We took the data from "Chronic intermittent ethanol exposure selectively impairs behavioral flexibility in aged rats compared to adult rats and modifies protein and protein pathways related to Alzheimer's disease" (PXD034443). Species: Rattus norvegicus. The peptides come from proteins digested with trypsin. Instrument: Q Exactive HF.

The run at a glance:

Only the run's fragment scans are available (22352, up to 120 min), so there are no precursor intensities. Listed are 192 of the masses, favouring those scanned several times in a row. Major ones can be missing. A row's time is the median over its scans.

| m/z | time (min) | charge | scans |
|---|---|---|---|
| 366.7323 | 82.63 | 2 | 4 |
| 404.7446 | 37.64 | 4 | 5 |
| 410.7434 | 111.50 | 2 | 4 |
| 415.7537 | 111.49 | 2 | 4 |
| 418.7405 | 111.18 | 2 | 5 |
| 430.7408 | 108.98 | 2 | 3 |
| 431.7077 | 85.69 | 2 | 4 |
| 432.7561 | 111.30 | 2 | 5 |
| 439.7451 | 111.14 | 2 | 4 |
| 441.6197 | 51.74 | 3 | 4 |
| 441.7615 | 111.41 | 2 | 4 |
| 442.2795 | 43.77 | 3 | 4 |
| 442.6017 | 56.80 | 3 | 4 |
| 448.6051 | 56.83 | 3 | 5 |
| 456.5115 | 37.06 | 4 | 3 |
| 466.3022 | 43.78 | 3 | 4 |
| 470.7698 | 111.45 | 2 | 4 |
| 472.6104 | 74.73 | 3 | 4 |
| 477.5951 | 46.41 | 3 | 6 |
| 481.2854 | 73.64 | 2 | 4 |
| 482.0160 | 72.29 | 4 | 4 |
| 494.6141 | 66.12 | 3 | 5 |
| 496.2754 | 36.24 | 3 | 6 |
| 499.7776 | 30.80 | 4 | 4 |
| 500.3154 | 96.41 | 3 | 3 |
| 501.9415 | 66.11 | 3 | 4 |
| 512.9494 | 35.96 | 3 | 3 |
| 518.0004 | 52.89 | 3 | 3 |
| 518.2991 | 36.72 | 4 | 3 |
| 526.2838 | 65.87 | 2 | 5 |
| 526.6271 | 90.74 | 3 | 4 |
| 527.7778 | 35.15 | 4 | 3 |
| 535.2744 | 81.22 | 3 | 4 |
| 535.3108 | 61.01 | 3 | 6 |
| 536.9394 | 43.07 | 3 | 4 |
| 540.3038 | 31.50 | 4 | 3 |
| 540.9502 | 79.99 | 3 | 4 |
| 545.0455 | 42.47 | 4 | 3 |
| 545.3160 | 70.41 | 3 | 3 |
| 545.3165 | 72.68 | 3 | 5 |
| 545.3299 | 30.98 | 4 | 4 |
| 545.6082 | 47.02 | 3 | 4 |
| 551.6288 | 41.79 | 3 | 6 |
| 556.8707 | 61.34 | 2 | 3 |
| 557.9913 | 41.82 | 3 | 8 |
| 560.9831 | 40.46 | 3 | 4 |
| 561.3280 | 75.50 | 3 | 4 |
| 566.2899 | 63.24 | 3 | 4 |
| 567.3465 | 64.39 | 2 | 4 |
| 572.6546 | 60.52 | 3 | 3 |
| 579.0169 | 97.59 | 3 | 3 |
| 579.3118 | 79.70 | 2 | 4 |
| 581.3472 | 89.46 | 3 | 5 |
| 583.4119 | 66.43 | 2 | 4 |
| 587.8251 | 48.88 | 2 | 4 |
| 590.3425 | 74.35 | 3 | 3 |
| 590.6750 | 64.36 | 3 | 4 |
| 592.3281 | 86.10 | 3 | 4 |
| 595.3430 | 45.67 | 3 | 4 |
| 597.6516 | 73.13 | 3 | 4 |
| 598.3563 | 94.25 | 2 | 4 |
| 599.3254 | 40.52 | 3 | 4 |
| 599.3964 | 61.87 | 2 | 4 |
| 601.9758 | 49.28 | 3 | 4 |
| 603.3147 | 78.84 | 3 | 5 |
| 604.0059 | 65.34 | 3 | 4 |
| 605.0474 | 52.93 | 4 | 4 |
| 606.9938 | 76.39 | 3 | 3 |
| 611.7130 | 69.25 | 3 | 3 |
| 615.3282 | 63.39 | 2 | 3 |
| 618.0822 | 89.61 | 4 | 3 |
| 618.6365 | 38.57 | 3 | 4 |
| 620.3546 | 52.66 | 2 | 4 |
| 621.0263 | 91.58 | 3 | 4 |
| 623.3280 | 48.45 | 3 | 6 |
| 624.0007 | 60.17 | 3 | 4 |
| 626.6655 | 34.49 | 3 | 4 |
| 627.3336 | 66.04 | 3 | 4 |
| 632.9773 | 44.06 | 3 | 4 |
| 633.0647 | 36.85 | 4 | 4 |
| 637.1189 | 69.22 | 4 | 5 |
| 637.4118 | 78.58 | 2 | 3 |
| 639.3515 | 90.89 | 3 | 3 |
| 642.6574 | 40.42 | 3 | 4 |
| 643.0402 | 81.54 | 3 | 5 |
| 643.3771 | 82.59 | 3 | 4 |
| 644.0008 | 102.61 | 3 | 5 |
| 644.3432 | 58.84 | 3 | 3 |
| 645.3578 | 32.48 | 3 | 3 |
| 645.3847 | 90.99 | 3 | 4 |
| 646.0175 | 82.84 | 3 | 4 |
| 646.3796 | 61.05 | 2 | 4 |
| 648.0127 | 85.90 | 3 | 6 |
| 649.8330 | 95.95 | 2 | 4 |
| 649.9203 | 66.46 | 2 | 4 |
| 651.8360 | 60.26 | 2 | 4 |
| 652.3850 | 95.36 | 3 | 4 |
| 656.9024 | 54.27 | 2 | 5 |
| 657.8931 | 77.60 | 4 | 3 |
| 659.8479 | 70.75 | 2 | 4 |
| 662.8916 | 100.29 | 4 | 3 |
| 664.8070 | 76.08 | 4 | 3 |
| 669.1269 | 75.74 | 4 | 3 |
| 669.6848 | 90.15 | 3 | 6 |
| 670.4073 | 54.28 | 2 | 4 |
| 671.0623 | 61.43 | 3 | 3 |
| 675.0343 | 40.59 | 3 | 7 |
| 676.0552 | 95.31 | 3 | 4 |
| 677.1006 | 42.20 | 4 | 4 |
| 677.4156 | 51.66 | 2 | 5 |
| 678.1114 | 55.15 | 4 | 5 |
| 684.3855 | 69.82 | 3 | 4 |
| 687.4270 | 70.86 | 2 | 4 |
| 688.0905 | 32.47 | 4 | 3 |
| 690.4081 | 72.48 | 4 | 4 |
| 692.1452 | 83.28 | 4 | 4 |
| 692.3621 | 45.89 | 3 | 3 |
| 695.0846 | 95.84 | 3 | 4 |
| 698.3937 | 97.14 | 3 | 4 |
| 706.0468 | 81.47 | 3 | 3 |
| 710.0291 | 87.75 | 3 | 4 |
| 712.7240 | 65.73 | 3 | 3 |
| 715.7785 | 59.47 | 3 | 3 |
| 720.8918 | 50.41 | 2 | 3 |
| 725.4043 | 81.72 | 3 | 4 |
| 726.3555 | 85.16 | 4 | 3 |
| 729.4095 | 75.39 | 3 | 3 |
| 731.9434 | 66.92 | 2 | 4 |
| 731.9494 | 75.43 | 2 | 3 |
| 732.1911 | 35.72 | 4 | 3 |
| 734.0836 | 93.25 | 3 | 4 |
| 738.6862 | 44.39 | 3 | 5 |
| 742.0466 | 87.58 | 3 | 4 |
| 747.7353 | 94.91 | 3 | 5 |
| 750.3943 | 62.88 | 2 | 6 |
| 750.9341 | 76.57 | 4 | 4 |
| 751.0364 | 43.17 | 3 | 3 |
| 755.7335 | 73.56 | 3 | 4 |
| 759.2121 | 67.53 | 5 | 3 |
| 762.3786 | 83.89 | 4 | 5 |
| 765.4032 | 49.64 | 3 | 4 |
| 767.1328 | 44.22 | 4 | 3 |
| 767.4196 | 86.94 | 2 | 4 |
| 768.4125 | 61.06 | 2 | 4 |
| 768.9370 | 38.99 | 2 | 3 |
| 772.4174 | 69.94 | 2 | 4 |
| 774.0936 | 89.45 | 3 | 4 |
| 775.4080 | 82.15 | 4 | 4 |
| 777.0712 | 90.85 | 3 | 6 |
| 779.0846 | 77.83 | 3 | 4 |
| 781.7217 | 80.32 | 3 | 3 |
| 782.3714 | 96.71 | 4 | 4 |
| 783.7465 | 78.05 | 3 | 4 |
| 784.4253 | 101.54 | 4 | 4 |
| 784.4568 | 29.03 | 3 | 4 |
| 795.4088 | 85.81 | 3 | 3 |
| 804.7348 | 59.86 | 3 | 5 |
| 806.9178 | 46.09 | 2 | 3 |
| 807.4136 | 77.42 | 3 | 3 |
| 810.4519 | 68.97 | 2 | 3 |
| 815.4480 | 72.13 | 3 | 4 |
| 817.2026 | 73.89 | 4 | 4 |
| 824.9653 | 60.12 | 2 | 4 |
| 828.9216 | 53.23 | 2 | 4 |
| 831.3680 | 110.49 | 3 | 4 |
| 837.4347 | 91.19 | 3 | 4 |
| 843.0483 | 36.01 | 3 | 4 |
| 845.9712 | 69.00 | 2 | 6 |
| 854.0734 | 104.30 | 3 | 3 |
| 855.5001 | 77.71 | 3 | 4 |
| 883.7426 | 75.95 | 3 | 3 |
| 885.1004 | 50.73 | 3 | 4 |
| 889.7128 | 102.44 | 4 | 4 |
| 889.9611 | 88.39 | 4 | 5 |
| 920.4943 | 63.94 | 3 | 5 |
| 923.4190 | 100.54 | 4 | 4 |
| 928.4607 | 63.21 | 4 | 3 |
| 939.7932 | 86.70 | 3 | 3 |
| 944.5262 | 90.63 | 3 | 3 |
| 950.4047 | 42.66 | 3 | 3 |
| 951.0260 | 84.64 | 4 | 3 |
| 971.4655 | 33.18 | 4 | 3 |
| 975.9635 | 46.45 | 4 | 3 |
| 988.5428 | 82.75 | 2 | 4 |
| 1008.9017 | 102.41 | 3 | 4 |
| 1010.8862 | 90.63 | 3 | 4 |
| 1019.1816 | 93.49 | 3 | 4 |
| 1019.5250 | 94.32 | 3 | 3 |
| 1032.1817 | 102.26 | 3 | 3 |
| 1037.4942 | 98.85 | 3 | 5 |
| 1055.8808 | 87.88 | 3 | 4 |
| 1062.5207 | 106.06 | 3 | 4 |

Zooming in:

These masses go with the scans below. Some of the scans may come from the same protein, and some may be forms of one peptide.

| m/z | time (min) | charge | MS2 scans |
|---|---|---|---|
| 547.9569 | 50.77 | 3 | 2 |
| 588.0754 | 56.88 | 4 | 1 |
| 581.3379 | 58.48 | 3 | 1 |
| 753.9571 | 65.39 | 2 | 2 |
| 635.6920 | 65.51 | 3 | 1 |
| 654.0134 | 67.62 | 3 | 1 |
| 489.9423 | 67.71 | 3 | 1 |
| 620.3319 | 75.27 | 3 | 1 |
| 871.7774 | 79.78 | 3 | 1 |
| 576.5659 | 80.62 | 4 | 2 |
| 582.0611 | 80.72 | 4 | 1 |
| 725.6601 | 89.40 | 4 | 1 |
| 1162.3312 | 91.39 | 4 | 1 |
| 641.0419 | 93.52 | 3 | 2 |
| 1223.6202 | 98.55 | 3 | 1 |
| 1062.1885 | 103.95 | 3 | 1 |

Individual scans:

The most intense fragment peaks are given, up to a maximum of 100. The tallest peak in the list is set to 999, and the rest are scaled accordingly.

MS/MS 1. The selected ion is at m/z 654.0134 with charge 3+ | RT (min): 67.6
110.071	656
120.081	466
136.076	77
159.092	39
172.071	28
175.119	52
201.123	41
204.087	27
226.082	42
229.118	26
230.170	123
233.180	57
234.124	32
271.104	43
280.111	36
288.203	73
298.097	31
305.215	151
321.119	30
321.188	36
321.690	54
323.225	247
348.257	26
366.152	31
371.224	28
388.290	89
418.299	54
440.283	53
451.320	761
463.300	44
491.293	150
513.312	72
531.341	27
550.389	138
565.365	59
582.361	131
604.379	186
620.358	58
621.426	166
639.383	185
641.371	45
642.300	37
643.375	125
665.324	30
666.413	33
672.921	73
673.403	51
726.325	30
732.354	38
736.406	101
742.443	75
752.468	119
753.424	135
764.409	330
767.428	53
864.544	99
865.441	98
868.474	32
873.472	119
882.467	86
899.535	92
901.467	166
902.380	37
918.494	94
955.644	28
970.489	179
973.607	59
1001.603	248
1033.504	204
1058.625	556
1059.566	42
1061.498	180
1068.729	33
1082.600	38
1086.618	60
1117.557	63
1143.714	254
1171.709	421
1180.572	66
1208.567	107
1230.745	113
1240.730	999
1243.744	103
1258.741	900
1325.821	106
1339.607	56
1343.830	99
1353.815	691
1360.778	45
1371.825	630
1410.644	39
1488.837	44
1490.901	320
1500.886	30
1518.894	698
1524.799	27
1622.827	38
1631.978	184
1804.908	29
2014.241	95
Best candidate: [TMTpro]-WIC[Carbamidomethyl]HC[Carbamidomethyl]FMAVK[TMTpro] [very strong]
Fragment annotation: 110.07 = imm(H) | 120.08 = imm(F) | 159.09 = imm(W) | 305.22 = cleaved tag | 451.32 = y1 | 463.30 = a1 | 491.29 = b1 | 550.39 = y2 | 604.38 = b2 | 621.43 = y3 | 752.47 = y4 | 764.41 = b3 | 873.47 = a4 | 899.54 = y5 | 901.47 = b4 | 1033.50 = a5 | 1059.57 = y6 | 1061.50 = b5 | 1180.57 = a6 | 1208.57 = b6 | 1339.61 = b7 | 1410.64 = b8

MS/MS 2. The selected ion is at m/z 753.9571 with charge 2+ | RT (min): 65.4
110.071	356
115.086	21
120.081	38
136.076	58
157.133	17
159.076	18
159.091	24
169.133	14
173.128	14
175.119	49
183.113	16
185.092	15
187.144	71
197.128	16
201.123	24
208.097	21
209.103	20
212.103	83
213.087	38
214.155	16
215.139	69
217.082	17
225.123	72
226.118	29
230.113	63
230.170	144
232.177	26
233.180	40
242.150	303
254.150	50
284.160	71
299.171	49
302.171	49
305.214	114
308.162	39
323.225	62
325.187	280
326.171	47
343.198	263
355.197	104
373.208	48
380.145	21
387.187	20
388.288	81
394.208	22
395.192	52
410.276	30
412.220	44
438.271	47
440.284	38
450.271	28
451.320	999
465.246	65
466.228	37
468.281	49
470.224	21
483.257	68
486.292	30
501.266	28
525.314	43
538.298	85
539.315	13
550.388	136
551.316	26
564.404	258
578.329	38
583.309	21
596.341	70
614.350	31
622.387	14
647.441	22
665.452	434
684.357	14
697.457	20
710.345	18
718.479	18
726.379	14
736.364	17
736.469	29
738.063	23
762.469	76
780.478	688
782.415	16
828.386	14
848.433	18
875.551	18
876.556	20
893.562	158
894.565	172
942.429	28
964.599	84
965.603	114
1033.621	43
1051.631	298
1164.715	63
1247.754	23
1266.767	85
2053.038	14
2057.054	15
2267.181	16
Best candidate: IQTLSAIDTIK[TMTpro] [very strong]
Fragment annotation: 159.08 = int. SA | 173.13 = int. LS-CO | 183.11 = int. LS-H2O | 187.14 = int. TL-CO | 197.13 = int. TL-H2O | 201.12 = int. LS | 212.10 = int. QT-H2O | 214.16 = a2 | 215.14 = int. TL | 217.08 = int. DT | 225.12 = b2-NH3 | 230.11 = int. QT | 242.15 = b2 | 284.16 = int. TLS-H2O | 302.17 = int. TLS | 305.21 = cleaved tag | 325.19 = b3-H2O | 326.17 = b3-NH3 | 343.20 = b3 | 373.21 = int. TLSA | 387.19 = int. SAID | 438.27 = b4-H2O | 451.32 = y1 | 564.40 = y2 | 596.34 = b6-H2O | 614.35 = b6 | 647.44 = y3-H2O | 665.45 = y3 | 762.47 = y4-H2O | 780.48 = y4 | 875.55 = y5-H2O | 876.56 = y5-H2O+i | 893.56 = y5 | 894.57 = y5+i | 964.60 = y6 | 1033.62 = y7-H2O | 1051.63 = y7 | 1164.72 = y8 | 1247.75 = y9-H2O

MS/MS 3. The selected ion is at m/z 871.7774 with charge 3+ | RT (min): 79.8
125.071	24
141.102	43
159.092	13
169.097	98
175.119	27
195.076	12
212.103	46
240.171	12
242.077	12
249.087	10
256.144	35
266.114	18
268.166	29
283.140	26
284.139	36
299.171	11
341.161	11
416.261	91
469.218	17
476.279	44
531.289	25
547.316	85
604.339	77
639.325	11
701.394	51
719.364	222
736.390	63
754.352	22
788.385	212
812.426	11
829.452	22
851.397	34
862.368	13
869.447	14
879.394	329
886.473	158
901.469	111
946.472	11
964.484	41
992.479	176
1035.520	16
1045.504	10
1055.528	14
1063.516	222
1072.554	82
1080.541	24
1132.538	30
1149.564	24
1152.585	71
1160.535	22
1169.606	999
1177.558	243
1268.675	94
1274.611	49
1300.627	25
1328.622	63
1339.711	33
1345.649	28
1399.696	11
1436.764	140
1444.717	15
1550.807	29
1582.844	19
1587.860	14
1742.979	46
Best candidate: [TMTpro]-GNAGDC[Carbamidomethyl]LANPAVPWGQGIDIQR [very strong]
Fragment annotation: 141.10 = int. PA-CO | 159.09 = imm(W) | 169.10 = int. PA | 175.12 = y1 | 212.10 = int. NP | 256.14 = int. PW-CO | 268.17 = int. PAV | 283.14 = int. ANP | 284.14 = int. PW | 299.17 = int. LAN | 341.16 = int. PWG | 416.26 = y3 | 469.22 = int. PWGQ | 476.28 = b2 | 531.29 = y4 | 547.32 = b3 | 604.34 = b4 | 639.33 = int. PWGQGI | 701.39 = y6 | 719.36 = b5 | 812.43 = y7-NH3 | 829.45 = y7 | 851.40 = a6 | 862.37 = b6-NH3 | 869.45 = y8-NH3 | 879.39 = b6 | 886.47 = y8 | 964.48 = a7 | 992.48 = b7 | 1035.52 = a8 | 1045.50 = b8-H2O | 1055.53 = y9-NH3 | 1063.52 = b8 | 1072.55 = y9 | 1149.56 = a9 | 1152.59 = y10-NH3 | 1160.54 = b9-NH3 | 1169.61 = y10 | 1177.56 = b9 | 1268.68 = y11 | 1274.61 = b10 | 1328.62 = b11-NH3 | 1339.71 = y12 | 1345.65 = b11 | 1436.76 = y13 | 1444.72 = b12 | 1550.81 = y14

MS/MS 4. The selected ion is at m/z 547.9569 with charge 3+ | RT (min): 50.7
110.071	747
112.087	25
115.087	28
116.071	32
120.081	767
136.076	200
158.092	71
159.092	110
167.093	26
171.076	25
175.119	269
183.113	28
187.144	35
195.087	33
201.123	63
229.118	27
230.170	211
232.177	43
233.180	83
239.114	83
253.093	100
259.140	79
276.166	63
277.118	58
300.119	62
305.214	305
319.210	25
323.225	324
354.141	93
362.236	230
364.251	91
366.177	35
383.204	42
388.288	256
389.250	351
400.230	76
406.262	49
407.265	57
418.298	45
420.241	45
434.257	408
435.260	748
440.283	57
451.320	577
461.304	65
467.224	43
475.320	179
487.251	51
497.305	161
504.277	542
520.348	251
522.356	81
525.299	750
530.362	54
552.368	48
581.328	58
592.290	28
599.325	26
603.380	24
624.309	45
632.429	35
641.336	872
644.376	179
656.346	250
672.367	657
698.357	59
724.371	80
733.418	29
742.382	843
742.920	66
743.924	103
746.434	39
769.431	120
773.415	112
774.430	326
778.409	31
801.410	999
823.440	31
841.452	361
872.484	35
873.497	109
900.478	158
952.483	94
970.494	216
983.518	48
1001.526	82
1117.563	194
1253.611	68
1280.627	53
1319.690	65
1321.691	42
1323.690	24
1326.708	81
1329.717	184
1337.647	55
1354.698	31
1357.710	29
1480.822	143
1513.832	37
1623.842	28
Best candidate: [TMTpro]-GYFEVTHDITR [very strong]
Fragment annotation: 110.07 = imm(H) | 112.09 = imm(R-NH3) | 120.08 = imm(F) | 136.08 = imm(Y) | 158.09 = y1-NH3 | 175.12 = y1 | 183.11 = int. VT-H2O | 201.12 = int. VT | 229.12 = int. EV | 239.11 = int. TH | 253.09 = int. HD | 259.14 = y2-NH3 | 276.17 = y2 | 277.12 = int. FE | 305.21 = cleaved tag | 354.14 = int. THD | 362.24 = b1 | 366.18 = int. HDI | 389.25 = y3 | 467.22 = int. EVTH | 487.25 = y4-NH3 | 497.31 = a2 | 504.28 = y4 | 525.30 = b2 | 624.31 = y5-NH3 | 641.34 = y5 | 644.38 = a3 | 672.37 = b3 | 724.37 = y6-H2O | 742.38 = y6 | 773.42 = a4 | 801.41 = b4 | 823.44 = y7-H2O | 841.45 = y7 | 872.48 = a5 | 900.48 = b5 | 952.48 = y8-H2O | 970.49 = y8 | 983.52 = b6-H2O | 1001.53 = b6 | 1117.56 = y9 | 1253.61 = b8 | 1280.63 = y10

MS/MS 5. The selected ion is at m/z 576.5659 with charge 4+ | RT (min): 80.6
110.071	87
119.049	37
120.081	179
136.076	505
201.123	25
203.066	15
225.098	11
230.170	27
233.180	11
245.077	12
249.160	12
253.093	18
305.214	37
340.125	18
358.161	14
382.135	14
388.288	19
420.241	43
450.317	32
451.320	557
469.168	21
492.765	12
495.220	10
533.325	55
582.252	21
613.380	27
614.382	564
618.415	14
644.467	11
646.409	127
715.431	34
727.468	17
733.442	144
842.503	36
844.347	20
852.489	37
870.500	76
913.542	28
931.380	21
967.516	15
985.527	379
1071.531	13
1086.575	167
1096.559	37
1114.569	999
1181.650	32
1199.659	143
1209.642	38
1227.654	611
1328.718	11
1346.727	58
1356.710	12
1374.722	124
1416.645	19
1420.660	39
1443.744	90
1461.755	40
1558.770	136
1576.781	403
Best candidate: [TMTpro]-DLISHDELFSDIYK[TMTpro] [very strong]
Fragment annotation: 110.07 = imm(H) | 120.08 = imm(F) | 136.08 = imm(Y) | 201.12 = int. IS | 203.07 = int. SD | 225.10 = int. SH | 245.08 = int. DE | 253.09 = int. HD | 305.21 = cleaved tag | 340.13 = int. SHD | 358.16 = int. DEL | 382.14 = int. HDE | 420.24 = b1 | 451.32 = y1 | 469.17 = int. SHDE | 495.22 = int. HDEL | 533.33 = b2 | 614.38 = y2 | 618.42 = a3 | 646.41 = b3 | 715.43 = b4-H2O | 727.47 = y3 | 733.44 = b4 | 842.50 = a5 | 852.49 = b5-H2O | 870.50 = b5 | 967.52 = b6-H2O | 985.53 = b6 | 1086.58 = a7 | 1096.56 = b7-H2O | 1114.57 = b7 | 1199.66 = a8 | 1209.64 = b8-H2O | 1227.65 = b8 | 1346.73 = a9 | 1356.71 = b9-H2O | 1374.72 = b9 | 1443.74 = b10-H2O | 1461.76 = b10 | 1558.77 = b11-H2O | 1576.78 = b11

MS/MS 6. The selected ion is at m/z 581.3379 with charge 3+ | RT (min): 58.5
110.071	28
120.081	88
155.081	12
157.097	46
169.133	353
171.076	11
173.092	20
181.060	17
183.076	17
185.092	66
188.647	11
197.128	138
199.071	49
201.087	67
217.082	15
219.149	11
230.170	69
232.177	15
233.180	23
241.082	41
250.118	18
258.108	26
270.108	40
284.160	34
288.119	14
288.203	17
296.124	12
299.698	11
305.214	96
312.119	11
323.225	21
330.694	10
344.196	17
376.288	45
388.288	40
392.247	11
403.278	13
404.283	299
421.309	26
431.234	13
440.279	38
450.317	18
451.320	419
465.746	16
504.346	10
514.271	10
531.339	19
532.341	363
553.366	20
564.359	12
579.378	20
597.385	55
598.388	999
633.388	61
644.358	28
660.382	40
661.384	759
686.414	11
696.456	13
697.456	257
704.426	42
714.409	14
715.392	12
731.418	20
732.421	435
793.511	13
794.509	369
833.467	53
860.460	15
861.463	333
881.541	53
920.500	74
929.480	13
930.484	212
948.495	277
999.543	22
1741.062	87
Best candidate: [TMTpro]-VQEAESPVFK[TMTpro] [very strong]
Fragment annotation: 120.08 = imm(F) | 157.10 = int. SP-CO | 169.13 = int. PV-CO | 173.09 = int. EA-CO | 183.08 = int. EA-H2O | 185.09 = int. SP | 197.13 = int. PV | 199.07 = int. ES-H2O | 201.09 = int. EA | 217.08 = int. ES | 258.11 = int. QE | 270.11 = int. AES-H2O | 284.16 = int. SPV | 288.12 = int. AES | 299.70 = y2²⁺ | 305.21 = cleaved tag | 344.20 = int. PVF | 376.29 = a1 | 404.28 = b1 | 451.32 = y1 | 504.35 = a2 | 532.34 = b2 | 598.39 = y2 | 633.39 = a3 | 644.36 = b3-NH3 | 661.38 = b3 | 697.46 = y3 | 704.43 = a4 | 714.41 = b4-H2O | 715.39 = b4-NH3 | 732.42 = b4 | 794.51 = y4 | 833.47 = a5 | 861.46 = b5 | 881.54 = y5 | 920.50 = a6 | 930.48 = b6-H2O | 948.50 = b6

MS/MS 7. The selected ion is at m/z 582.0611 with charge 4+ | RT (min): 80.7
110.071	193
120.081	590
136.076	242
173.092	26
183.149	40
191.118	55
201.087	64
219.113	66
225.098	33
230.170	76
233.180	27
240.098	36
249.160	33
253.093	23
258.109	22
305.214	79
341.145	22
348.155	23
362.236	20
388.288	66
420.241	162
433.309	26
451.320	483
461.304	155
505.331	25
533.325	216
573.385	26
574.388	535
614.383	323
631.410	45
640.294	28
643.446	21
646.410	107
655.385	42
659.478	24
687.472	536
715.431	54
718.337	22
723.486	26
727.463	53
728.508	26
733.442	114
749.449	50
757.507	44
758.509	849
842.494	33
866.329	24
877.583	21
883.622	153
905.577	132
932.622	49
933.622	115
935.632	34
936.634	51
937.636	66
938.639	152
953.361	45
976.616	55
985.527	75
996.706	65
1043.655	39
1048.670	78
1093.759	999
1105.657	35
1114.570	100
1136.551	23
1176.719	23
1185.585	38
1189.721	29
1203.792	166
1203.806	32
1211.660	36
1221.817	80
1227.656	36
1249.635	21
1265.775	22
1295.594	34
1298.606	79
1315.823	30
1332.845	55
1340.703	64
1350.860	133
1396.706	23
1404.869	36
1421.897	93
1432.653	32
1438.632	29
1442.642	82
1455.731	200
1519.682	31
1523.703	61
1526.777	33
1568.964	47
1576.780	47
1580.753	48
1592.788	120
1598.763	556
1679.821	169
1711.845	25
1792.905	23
Compared with scan 5, the neutral mass is about 21.98 Da heavier. The peaks in common include scan 5's b1, b2, b3, b4, b6, y1, y2 and y3. Shifted by that mass: scan 5's b7 to 1136.55, b8 to 1249.64, b9 to 1396.71, b11 to 1598.76.
Best candidate: [TMTpro]-DLISHDELFSDIYK[TMTpro], carrying a sodium ion in place of a proton (+21.982 Da) at an undetermined site [strong]
Fragment annotation: 110.07 = imm(H) | 120.08 = imm(F) | 136.08 = imm(Y) | 305.21 = cleaved tag | 420.24 = b1 | 433.31 = y1-H2O | 451.32 = y1 | 505.33 = a2 | 533.33 = b2 | 614.38 = y2 | 646.41 = b3 | 715.43 = b4-H2O | 727.46 = y3 | 733.44 = b4 | 842.49 = y4 | 985.53 = b6 | 1136.55 = b7 | 1249.64 = b8 | 1340.70 = y8 | 1396.71 = b9 | 1455.73 = y9 | 1580.75 = b11-H2O | 1592.79 = y10 | 1598.76 = b11 | 1679.82 = y11 | 1711.85 = b12 | 1792.91 = y12

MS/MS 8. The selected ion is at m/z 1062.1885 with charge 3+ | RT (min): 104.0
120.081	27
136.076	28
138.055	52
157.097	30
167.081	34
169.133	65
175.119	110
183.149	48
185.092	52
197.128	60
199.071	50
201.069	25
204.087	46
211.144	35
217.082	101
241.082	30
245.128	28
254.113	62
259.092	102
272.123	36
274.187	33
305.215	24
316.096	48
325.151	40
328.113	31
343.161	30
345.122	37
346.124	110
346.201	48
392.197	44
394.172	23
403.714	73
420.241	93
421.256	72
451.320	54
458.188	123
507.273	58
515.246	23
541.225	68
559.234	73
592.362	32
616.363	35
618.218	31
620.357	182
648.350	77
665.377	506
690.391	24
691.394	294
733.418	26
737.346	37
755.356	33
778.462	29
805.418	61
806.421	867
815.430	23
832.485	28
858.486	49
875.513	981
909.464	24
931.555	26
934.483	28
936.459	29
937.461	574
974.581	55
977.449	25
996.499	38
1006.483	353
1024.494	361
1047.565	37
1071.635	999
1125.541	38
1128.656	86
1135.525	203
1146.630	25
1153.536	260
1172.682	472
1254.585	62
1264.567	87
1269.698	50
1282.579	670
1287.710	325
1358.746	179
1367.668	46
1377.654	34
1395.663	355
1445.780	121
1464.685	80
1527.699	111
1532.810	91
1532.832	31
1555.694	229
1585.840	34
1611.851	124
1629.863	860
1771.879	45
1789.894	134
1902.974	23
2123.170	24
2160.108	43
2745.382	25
Best candidate: [TMTpro]-DSLADMSEELC[Carbamidomethyl]PSSADTPVPLPFFVR [very strong]
Fragment annotation: 120.08 = imm(F) | 157.10 = int. PS-CO | 167.08 = int. PS-H2O | 169.13 = int. PV-CO | 175.12 = y1 | 183.15 = int. PL-CO | 185.09 = int. PS | 197.13 = int. PV | 199.07 = int. SE-H2O | 211.14 = int. PL | 217.08 = int. SE | 241.08 = int. EE-H2O | 245.13 = int. PF | 254.11 = int. PSS-H2O | 259.09 = int. EE | 272.12 = int. PSS | 274.19 = y2 | 305.22 = cleaved tag | 328.11 = int. SEE-H2O | 343.16 = int. PSSA | 345.12 = int. C[Carbamidomethyl]PS | 346.12 = int. SEE | 392.20 = int. PFF | 420.24 = b1 | 421.26 = y3 | 458.19 = int. PSSAD | 507.27 = b2 | 559.23 = int. PSSADT | 592.36 = a3 | 620.36 = b3 | 648.35 = y5-NH3 | 665.38 = y5 | 691.39 = b4 | 778.46 = y6 | 806.42 = b5 | 815.43 = y15²⁺ | 858.49 = y7-NH3 | 875.51 = y7 | 909.46 = a6 | 937.46 = b6 | 974.58 = y8 | 996.50 = a7 | 1006.48 = b7-H2O | 1024.49 = b7 | 1071.64 = y9 | 1125.54 = a8 | 1135.53 = b8-H2O | 1153.54 = b8 | 1172.68 = y10 | 1254.59 = a9 | 1264.57 = b9-H2O | 1269.70 = y11-H2O | 1282.58 = b9 | 1287.71 = y11 | 1358.75 = y12 | 1367.67 = a10 | 1377.65 = b10-H2O | 1395.66 = b10 | 1445.78 = y13 | 1527.70 = a11 | 1532.81 = y14 | 1555.69 = b11 | 1611.85 = y15-H2O | 1629.86 = y15 | 1771.88 = y16-H2O | 1789.89 = y16 | 1902.97 = y17

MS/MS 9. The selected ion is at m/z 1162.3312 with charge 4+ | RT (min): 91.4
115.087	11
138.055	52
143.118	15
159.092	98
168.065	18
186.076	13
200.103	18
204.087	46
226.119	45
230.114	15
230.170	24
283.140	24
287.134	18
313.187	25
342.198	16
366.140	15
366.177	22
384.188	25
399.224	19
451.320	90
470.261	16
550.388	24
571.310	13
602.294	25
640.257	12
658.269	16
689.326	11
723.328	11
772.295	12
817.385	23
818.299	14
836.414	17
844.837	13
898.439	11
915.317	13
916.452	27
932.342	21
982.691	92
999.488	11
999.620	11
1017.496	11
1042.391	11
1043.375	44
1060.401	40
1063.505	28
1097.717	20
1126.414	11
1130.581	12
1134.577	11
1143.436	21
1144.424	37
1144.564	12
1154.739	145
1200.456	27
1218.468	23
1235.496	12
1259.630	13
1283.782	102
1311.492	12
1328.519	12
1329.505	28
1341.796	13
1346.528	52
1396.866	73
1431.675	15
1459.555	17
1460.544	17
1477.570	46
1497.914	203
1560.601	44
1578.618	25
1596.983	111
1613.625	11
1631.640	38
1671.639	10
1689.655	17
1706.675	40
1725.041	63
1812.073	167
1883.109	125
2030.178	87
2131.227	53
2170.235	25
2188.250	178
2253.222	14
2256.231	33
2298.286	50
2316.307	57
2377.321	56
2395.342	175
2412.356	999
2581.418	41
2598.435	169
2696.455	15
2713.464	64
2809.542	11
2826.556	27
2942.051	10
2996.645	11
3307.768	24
Best candidate: QAIDDDC[Carbamidomethyl]NQTGQMTAGLLDWPQGTFASQVTLEGDK[TMTpro]VK[TMTpro] [very strong]
Fragment annotation: 159.09 = imm(W) | 200.10 = b2 | 226.12 = int. PQ | 230.11 = int. QT | 283.14 = int. PQG | 287.13 = int. QTG | 313.19 = b3 | 384.19 = int. PQGT | 399.22 = int. GLLD | 451.32 = y1 | 550.39 = y2 | 602.29 = int. PQGTFA | 640.26 = b6-H2O | 658.27 = b6 | 818.30 = b7 | 915.32 = b8-NH3 | 932.34 = b8 | 982.69 = y3 | 1042.39 = b9-H2O | 1043.38 = b9-NH3 | 1060.40 = b9 | 1097.72 = y4 | 1143.44 = b10-H2O | 1144.42 = b10-NH3 | 1154.74 = y5 | 1200.46 = b11-H2O | 1218.47 = b11 | 1283.78 = y6 | 1328.52 = b12-H2O | 1329.51 = b12-NH3 | 1346.53 = b12 | 1396.87 = y7 | 1459.56 = b13-H2O | 1460.54 = b13-NH3 | 1477.57 = b13 | 1497.91 = y8 | 1560.60 = b14-H2O | 1578.62 = b14 | 1596.98 = y9 | 1631.64 = b15-H2O | 1689.66 = b16-NH3 | 1706.68 = b16 | 1725.04 = y10 | 1812.07 = y11 | 1883.11 = y12 | 2030.18 = y13 | 2131.23 = y14 | 2170.24 = y15-H2O | 2188.25 = y15 | 2298.29 = y16-H2O | 2316.31 = y16 | 2395.34 = y17-H2O | 2581.42 = y18-H2O | 2696.46 = y19-H2O | 2809.54 = y20-H2O

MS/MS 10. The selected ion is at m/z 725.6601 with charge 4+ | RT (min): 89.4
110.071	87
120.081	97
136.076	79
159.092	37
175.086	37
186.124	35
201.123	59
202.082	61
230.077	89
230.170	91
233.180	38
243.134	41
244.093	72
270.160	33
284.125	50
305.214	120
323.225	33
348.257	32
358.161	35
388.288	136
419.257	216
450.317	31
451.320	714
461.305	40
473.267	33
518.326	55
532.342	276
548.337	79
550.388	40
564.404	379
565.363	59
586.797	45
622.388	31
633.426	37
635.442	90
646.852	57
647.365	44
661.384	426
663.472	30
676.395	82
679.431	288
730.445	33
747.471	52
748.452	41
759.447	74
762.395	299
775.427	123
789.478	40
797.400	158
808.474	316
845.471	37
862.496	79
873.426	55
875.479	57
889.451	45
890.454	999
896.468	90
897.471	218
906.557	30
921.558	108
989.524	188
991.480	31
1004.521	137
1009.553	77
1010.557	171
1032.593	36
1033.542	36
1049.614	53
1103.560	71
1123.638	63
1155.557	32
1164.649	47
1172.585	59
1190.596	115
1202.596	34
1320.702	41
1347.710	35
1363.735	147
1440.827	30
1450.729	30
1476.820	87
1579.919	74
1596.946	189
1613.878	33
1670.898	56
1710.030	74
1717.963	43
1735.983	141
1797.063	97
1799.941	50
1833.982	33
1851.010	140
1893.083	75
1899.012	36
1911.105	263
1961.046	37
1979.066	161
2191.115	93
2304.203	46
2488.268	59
Best candidate: [TMTpro]-NLENDVNSLK[TMTpro]DQLEDLK[TMTpro] [very strong]
Fragment annotation: 201.12 = int. SL | 202.08 = int. NS | 230.08 = int. ND | 243.13 = int. LE | 244.09 = int. EN | 305.21 = cleaved tag | 358.16 = int. LED | 419.26 = b1 | 451.32 = y1 | 532.34 = b2 | 548.34 = int. K[TMTpro]D | 564.40 = y2 | 633.43 = int. SLK[TMTpro] | 661.38 = b3 | 676.40 = int. K[TMTpro]DQ | 679.43 = y3 | 747.47 = int. NSLK[TMTpro] | 748.45 = int. SLK[TMTpro]D | 775.43 = b4 | 789.48 = int. LK[TMTpro]DQ | 808.47 = y4 | 873.43 = b5-NH3 | 890.45 = b5 | 921.56 = y5 | 989.52 = b6 | 1032.59 = y6-NH3 | 1049.61 = y6 | 1103.56 = b7 | 1164.65 = y7 | 1172.59 = b8-H2O | 1190.60 = b8 | 1579.92 = y8-NH3 | 1596.95 = y8 | 1710.03 = y9 | 1717.96 = b10-H2O | 1735.98 = b10 | 1797.06 = y10 | 1833.98 = b11-NH3 | 1851.01 = b11 | 1893.08 = y11-H2O | 1911.11 = y11 | 1961.05 = b12-H2O | 1979.07 = b12

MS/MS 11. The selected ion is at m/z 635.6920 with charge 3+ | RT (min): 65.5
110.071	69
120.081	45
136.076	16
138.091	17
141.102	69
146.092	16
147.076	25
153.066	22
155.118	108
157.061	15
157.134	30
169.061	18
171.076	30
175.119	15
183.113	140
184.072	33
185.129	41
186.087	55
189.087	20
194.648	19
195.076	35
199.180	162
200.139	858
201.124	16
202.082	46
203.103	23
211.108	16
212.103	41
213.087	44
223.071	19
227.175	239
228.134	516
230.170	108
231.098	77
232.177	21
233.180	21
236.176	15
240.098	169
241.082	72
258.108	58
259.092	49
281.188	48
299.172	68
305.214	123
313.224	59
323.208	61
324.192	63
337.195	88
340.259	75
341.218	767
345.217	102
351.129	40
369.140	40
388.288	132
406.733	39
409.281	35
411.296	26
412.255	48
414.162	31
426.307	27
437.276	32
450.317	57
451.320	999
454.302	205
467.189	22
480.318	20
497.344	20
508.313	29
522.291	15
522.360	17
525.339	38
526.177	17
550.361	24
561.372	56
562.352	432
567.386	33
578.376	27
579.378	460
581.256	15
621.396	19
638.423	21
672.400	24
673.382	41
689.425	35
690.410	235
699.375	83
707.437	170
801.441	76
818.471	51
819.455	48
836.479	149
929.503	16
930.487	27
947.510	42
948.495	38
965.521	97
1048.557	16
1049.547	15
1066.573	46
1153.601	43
Best candidate: NLLLLANSTEEQQK[TMTpro] [very strong]
Fragment annotation: 157.13 = int. LA-CO | 171.08 = int. ST-H2O | 184.07 = int. NS-H2O | 185.13 = int. LA | 186.09 = int. AN | 189.09 = int. ST | 199.18 = int. LL-CO | 200.14 = a2 | 202.08 = int. NS | 203.10 = int. TE-CO | 211.11 = b2-NH3 | 213.09 = int. TE-H2O | 227.18 = int. LL | 228.13 = b2 | 231.10 = int. TE | 240.10 = int. EQ-H2O | 241.08 = int. EE-H2O | 258.11 = int. EQ | 259.09 = int. EE | 299.17 = int. LAN | 305.21 = cleaved tag | 313.22 = a3 | 323.21 = b3-H2O | 324.19 = b3-NH3 | 340.26 = int. LLL | 341.22 = b3 | 411.30 = int. LLLA | 412.26 = int. LLAN | 426.31 = a4 | 437.28 = b4-NH3 | 451.32 = y1 | 454.30 = b4 | 522.29 = y11³⁺ | 550.36 = b5-NH3 | 561.37 = y2-H2O | 562.35 = y2-NH3 | 567.39 = b5 | 579.38 = y2 | 621.40 = b6-NH3 | 638.42 = b6 | 689.43 = y3-H2O | 690.41 = y3-NH3 | 707.44 = y3 | 818.47 = y4-H2O | 819.46 = y4-NH3 | 836.48 = y4 | 947.51 = y5-H2O | 948.50 = y5-NH3 | 965.52 = y5 | 1048.56 = y6-H2O | 1049.55 = y6-NH3 | 1066.57 = y6 | 1153.60 = y7

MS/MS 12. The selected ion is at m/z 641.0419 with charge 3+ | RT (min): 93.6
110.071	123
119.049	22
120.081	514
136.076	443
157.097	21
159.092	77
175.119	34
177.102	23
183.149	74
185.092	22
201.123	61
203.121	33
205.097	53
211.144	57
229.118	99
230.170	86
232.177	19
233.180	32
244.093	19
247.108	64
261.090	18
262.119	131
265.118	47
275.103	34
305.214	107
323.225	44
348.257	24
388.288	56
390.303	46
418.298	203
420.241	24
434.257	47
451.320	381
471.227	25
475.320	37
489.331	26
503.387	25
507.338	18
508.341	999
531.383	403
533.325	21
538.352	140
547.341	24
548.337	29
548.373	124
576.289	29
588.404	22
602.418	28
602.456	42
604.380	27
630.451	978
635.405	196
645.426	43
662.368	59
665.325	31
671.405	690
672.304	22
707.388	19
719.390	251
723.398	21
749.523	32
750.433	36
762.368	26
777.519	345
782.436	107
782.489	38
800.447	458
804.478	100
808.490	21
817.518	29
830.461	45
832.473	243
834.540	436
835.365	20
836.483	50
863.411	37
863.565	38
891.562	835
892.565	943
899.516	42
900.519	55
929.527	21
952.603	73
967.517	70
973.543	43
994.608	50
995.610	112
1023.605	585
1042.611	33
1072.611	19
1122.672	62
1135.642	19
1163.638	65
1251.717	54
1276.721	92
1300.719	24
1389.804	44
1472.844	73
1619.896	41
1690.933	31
Best candidate: [TMTpro]-LLVFGGMVEYGK[TMTpro] [very strong]
Fragment annotation: 120.08 = imm(F) | 136.08 = imm(Y) | 177.10 = int. FG-CO | 201.12 = int. VE-CO | 205.10 = int. FG | 229.12 = int. VE | 262.12 = int. FGG | 305.21 = cleaved tag | 390.30 = a1 | 418.30 = b1 | 451.32 = y1 | 503.39 = a2 | 508.34 = y2 | 531.38 = b2 | 602.46 = a3 | 630.45 = b3 | 671.41 = y3 | 749.52 = a4 | 777.52 = b4 | 782.44 = y4-H2O | 800.45 = y4 | 834.54 = b5 | 863.57 = a6 | 891.56 = b6 | 892.57 = b6+i | 899.52 = y5

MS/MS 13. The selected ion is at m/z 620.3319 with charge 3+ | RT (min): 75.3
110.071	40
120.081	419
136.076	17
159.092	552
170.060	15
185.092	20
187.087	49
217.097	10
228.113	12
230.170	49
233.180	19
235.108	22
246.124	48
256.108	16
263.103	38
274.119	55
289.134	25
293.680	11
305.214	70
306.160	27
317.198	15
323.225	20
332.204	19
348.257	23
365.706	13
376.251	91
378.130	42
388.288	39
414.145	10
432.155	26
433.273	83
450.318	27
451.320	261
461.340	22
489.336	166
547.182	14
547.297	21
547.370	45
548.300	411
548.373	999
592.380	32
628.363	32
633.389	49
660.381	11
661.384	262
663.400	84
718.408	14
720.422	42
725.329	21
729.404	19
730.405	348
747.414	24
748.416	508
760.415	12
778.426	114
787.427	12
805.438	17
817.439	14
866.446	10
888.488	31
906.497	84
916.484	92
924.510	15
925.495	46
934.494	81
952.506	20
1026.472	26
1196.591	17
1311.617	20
Best candidate: [TMTpro]-QDISWFDDPK[TMTpro] [very strong]
Fragment annotation: 120.08 = imm(F) | 159.09 = imm(W) | 235.11 = int. FD-CO | 246.12 = int. SW-CO | 256.11 = int. SW-H2O | 263.10 = int. FD | 274.12 = int. SW | 305.21 = cleaved tag | 332.20 = y3²⁺ | 378.13 = int. FDD | 433.27 = b1 | 451.32 = y1 | 548.30 = b2 | 548.37 = y2 | 633.39 = a3 | 661.38 = b3 | 663.40 = y3 | 720.42 = a4 | 730.41 = b4-H2O | 748.42 = b4 | 760.42 = y4-H2O | 778.43 = y4 | 906.50 = a5 | 916.48 = b5-H2O | 925.50 = y5 | 934.49 = b5 | 1196.59 = b7 | 1311.62 = b8

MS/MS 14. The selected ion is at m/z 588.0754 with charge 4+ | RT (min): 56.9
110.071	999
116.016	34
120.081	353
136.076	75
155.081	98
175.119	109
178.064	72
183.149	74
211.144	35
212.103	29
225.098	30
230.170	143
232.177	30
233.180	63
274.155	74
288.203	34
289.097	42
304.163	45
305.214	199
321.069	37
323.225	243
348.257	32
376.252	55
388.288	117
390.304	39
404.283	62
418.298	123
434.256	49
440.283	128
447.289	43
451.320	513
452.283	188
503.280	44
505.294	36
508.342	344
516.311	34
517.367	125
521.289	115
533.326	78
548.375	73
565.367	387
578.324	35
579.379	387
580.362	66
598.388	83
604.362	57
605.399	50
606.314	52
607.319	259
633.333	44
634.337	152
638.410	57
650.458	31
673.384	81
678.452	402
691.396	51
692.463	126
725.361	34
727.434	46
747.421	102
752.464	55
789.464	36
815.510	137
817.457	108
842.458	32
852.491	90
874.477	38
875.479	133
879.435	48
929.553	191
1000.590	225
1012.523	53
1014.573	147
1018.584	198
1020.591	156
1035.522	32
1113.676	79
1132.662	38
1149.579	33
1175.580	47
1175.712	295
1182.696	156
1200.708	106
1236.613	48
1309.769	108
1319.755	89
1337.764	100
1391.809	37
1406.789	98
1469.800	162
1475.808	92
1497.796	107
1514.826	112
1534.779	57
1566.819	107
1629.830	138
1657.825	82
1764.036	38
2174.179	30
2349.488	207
Best candidate: [TMTpro]-FIIHNALSHC[Carbamidomethyl]C[Carbamidomethyl]LAGK[TMTpro] [very strong]
Fragment annotation: 110.07 = imm(H) | 120.08 = imm(F) | 225.10 = int. SH | 305.21 = cleaved tag | 321.07 = int. C[Carbamidomethyl]C[Carbamidomethyl] | 451.32 = y1 | 452.28 = b1 | 508.34 = y2 | 565.37 = b2 | 579.38 = y3 | 650.46 = a3 | 678.45 = b3 | 692.46 = y4 | 815.51 = b4 | 852.49 = y5 | 929.55 = b5 | 1000.59 = b6 | 1012.52 = y6 | 1113.68 = b7 | 1149.58 = y7 | 1182.70 = b8-H2O | 1200.71 = b8 | 1236.61 = y8 | 1309.77 = a9 | 1319.76 = b9-H2O | 1337.76 = b9 | 1469.80 = a10 | 1497.80 = b10 | 1534.78 = y11 | 1629.83 = a11 | 1657.83 = b11

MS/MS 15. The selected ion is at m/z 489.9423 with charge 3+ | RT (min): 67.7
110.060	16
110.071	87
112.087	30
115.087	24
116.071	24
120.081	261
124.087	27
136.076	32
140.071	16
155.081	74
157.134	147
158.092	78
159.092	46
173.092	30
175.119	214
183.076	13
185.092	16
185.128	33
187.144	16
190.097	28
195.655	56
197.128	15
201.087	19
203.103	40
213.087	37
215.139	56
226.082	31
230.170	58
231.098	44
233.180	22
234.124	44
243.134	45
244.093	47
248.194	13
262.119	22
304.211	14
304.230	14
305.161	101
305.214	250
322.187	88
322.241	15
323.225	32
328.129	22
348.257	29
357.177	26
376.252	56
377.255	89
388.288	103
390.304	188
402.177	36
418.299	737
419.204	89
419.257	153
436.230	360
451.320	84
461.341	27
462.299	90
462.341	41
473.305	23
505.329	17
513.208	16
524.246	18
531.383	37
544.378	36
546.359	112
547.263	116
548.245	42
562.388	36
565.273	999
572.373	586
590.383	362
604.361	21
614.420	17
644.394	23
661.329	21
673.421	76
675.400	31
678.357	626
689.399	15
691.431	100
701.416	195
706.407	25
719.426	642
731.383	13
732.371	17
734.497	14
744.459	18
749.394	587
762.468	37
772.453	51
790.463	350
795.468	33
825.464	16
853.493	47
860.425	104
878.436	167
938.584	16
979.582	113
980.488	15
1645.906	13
Best candidate: [TMTpro]-IATEAIENFR [very strong]
Fragment annotation: 112.09 = imm(R-NH3) | 120.08 = imm(F) | 155.08 = int. AT-H2O | 157.13 = int. AI-CO | 158.09 = y1-NH3 | 173.09 = int. AT | 175.12 = y1 | 183.08 = int. EA-H2O | 185.13 = int. AI | 201.09 = int. EA | 203.10 = int. TE-CO | 213.09 = int. TE-H2O | 215.14 = int. IE-CO | 226.08 = int. EN-H2O | 231.10 = int. TE | 234.12 = int. NF-CO | 243.13 = int. IE | 244.09 = int. EN | 262.12 = int. NF | 305.16 = y2-NH3 | 305.21 = cleaved tag | 322.19 = y2 | 357.18 = int. IEN | 390.30 = a1 | 418.30 = b1 | 419.20 = y3-NH3 | 436.23 = y3 | 461.34 = a2 | 547.26 = y4-H2O | 548.25 = y4-NH3 | 562.39 = a3 | 565.27 = y4 | 572.37 = b3-H2O | 590.38 = b3 | 661.33 = y5-NH3 | 678.36 = y5 | 691.43 = a4 | 701.42 = b4-H2O | 719.43 = b4 | 731.38 = y6-H2O | 732.37 = y6-NH3 | 749.39 = y6 | 762.47 = a5 | 772.45 = b5-H2O | 790.46 = b5 | 860.43 = y7-H2O | 878.44 = y7

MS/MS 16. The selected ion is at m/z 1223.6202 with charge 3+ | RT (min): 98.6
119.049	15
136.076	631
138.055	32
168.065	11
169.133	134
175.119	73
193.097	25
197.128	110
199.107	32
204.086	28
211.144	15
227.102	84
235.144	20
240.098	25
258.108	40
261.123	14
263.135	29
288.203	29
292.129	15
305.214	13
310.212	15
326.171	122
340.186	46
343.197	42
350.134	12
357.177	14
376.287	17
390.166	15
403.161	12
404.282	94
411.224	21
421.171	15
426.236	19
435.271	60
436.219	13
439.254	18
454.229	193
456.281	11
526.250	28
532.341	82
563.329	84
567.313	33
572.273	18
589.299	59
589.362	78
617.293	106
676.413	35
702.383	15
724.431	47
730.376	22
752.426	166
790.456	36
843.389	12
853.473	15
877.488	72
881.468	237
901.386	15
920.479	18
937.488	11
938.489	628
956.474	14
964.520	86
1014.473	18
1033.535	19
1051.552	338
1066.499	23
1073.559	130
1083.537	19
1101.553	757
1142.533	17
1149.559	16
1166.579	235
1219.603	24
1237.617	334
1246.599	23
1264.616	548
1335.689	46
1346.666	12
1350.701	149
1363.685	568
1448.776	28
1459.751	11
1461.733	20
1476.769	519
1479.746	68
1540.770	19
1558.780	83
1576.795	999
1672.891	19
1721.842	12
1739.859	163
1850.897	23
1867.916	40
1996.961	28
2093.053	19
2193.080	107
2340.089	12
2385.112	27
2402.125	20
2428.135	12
Best candidate: [TMTpro]-VQGYEGYYVLPVEQYPELADSSSNIQFLR [very strong]
Fragment annotation: 136.08 = imm(Y) | 169.13 = int. PV-CO | 175.12 = y1 | 197.13 = int. PV | 199.11 = int. PE-CO | 211.14 = int. LP | 227.10 = int. PE | 240.10 = int. EQ-H2O | 258.11 = int. EQ | 261.12 = int. YP | 288.20 = y2 | 292.13 = int. QY | 305.21 = cleaved tag | 310.21 = int. VLP | 326.17 = int. PVE | 340.19 = int. PEL | 350.13 = int. GYE | 357.18 = int. VEQ | 376.29 = a1 | 390.17 = int. YPE | 403.16 = int. EQY-H2O | 404.28 = b1 | 411.22 = int. PELA | 421.17 = int. EQY | 435.27 = y3 | 439.25 = int. LPVE | 454.23 = int. PVEQ | 526.25 = int. PELAD | 532.34 = b2 | 563.33 = y4 | 589.36 = b3 | 617.29 = int. PVEQY | 676.41 = y5 | 724.43 = a4 | 752.43 = b4 | 790.46 = y6 | 853.47 = a5 | 877.49 = y7 | 881.47 = b5 | 920.48 = b6-H2O | 938.49 = b6 | 964.52 = y8 | 1033.54 = y9-H2O | 1051.55 = y9 | 1073.56 = a7 | 1083.54 = b7-H2O | 1101.55 = b7 | 1149.56 = y10-NH3 | 1166.58 = y10 | 1219.60 = y11-H2O | 1237.62 = y11 | 1246.60 = b8-H2O | 1264.62 = b8 | 1335.69 = a9 | 1346.67 = b9-NH3 | 1350.70 = y12 | 1363.69 = b9 | 1448.78 = a10 | 1459.75 = b10-NH3 | 1461.73 = y13-H2O | 1476.77 = b10 | 1479.75 = y13 | 1558.78 = y14-H2O | 1576.80 = y14 | 1672.89 = b12 | 1721.84 = y15-H2O | 1739.86 = y15 | 1850.90 = y16-NH3 | 1867.92 = y16 | 1996.96 = y17 | 2093.05 = b15 | 2193.08 = y19

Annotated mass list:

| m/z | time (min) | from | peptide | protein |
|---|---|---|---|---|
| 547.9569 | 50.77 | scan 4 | [TMTpro]-GYFEVTHDITR | Cat |
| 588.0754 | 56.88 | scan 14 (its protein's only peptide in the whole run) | [TMTpro]-FIIHNALSHC[Carbamidomethyl]C[Carbamidomethyl]LAGK[TMTpro] | Camsap3 (rests on one peptide) |
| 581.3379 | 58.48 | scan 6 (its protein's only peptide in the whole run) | [TMTpro]-VQEAESPVFK[TMTpro] | Slc20a2 (rests on one peptide) |
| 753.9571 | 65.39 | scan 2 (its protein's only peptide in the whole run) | IQTLSAIDTIK[TMTpro] | Lgalsl (rests on one peptide) |
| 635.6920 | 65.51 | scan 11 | NLLLLANSTEEQQK[TMTpro] | Rock2 |
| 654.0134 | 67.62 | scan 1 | [TMTpro]-WIC[Carbamidomethyl]HC[Carbamidomethyl]FMAVK[TMTpro] | Numb |
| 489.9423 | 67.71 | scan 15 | [TMTpro]-IATEAIENFR | Abcb1a |
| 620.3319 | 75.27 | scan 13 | [TMTpro]-QDISWFDDPK[TMTpro] | Abcb1a |
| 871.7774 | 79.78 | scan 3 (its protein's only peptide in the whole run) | [TMTpro]-GNAGDC[Carbamidomethyl]LANPAVPWGQGIDIQR | Gria1 (rests on one peptide) |
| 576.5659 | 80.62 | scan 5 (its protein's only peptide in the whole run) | [TMTpro]-DLISHDELFSDIYK[TMTpro] | Tpt1 (rests on one peptide) |
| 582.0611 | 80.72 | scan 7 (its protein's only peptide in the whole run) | [TMTpro]-DLISHDELFSDIYK[TMTpro], carrying a sodium ion in place of a proton (+21.982 Da) at an undetermined site | Tpt1 (rests on one peptide) |
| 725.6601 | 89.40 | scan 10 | [TMTpro]-NLENDVNSLK[TMTpro]DQLEDLK[TMTpro] | Rock2 |
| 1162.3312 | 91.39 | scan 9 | QAIDDDC[Carbamidomethyl]NQTGQMTAGLLDWPQGTFASQVTLEGDK[TMTpro]VK[TMTpro] | Etfb |
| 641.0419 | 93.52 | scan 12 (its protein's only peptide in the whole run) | [TMTpro]-LLVFGGMVEYGK[TMTpro] | Hcfc1 (rests on one peptide) |
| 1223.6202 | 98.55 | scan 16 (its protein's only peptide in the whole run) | [TMTpro]-VQGYEGYYVLPVEQYPELADSSSNIQFLR | Tenm2 (rests on one peptide) |
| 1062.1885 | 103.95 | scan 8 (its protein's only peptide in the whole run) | [TMTpro]-DSLADMSEELC[Carbamidomethyl]PSSADTPVPLPFFVR | Hectd3 (rests on one peptide) |

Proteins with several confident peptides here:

- Scans 10 and 11: 2 peptides of Rho-associated protein kinase 2 (Rock2, Q62868). These scans cover residues 528-544 and 1326-1339 of its 1388 residues.
- Scans 13 and 15: 2 peptides of P-type phospholipid transporter (Abcb1a, A0A9K3Y745). These scans cover residues 791-800 and 888-897 of its 1272 residues.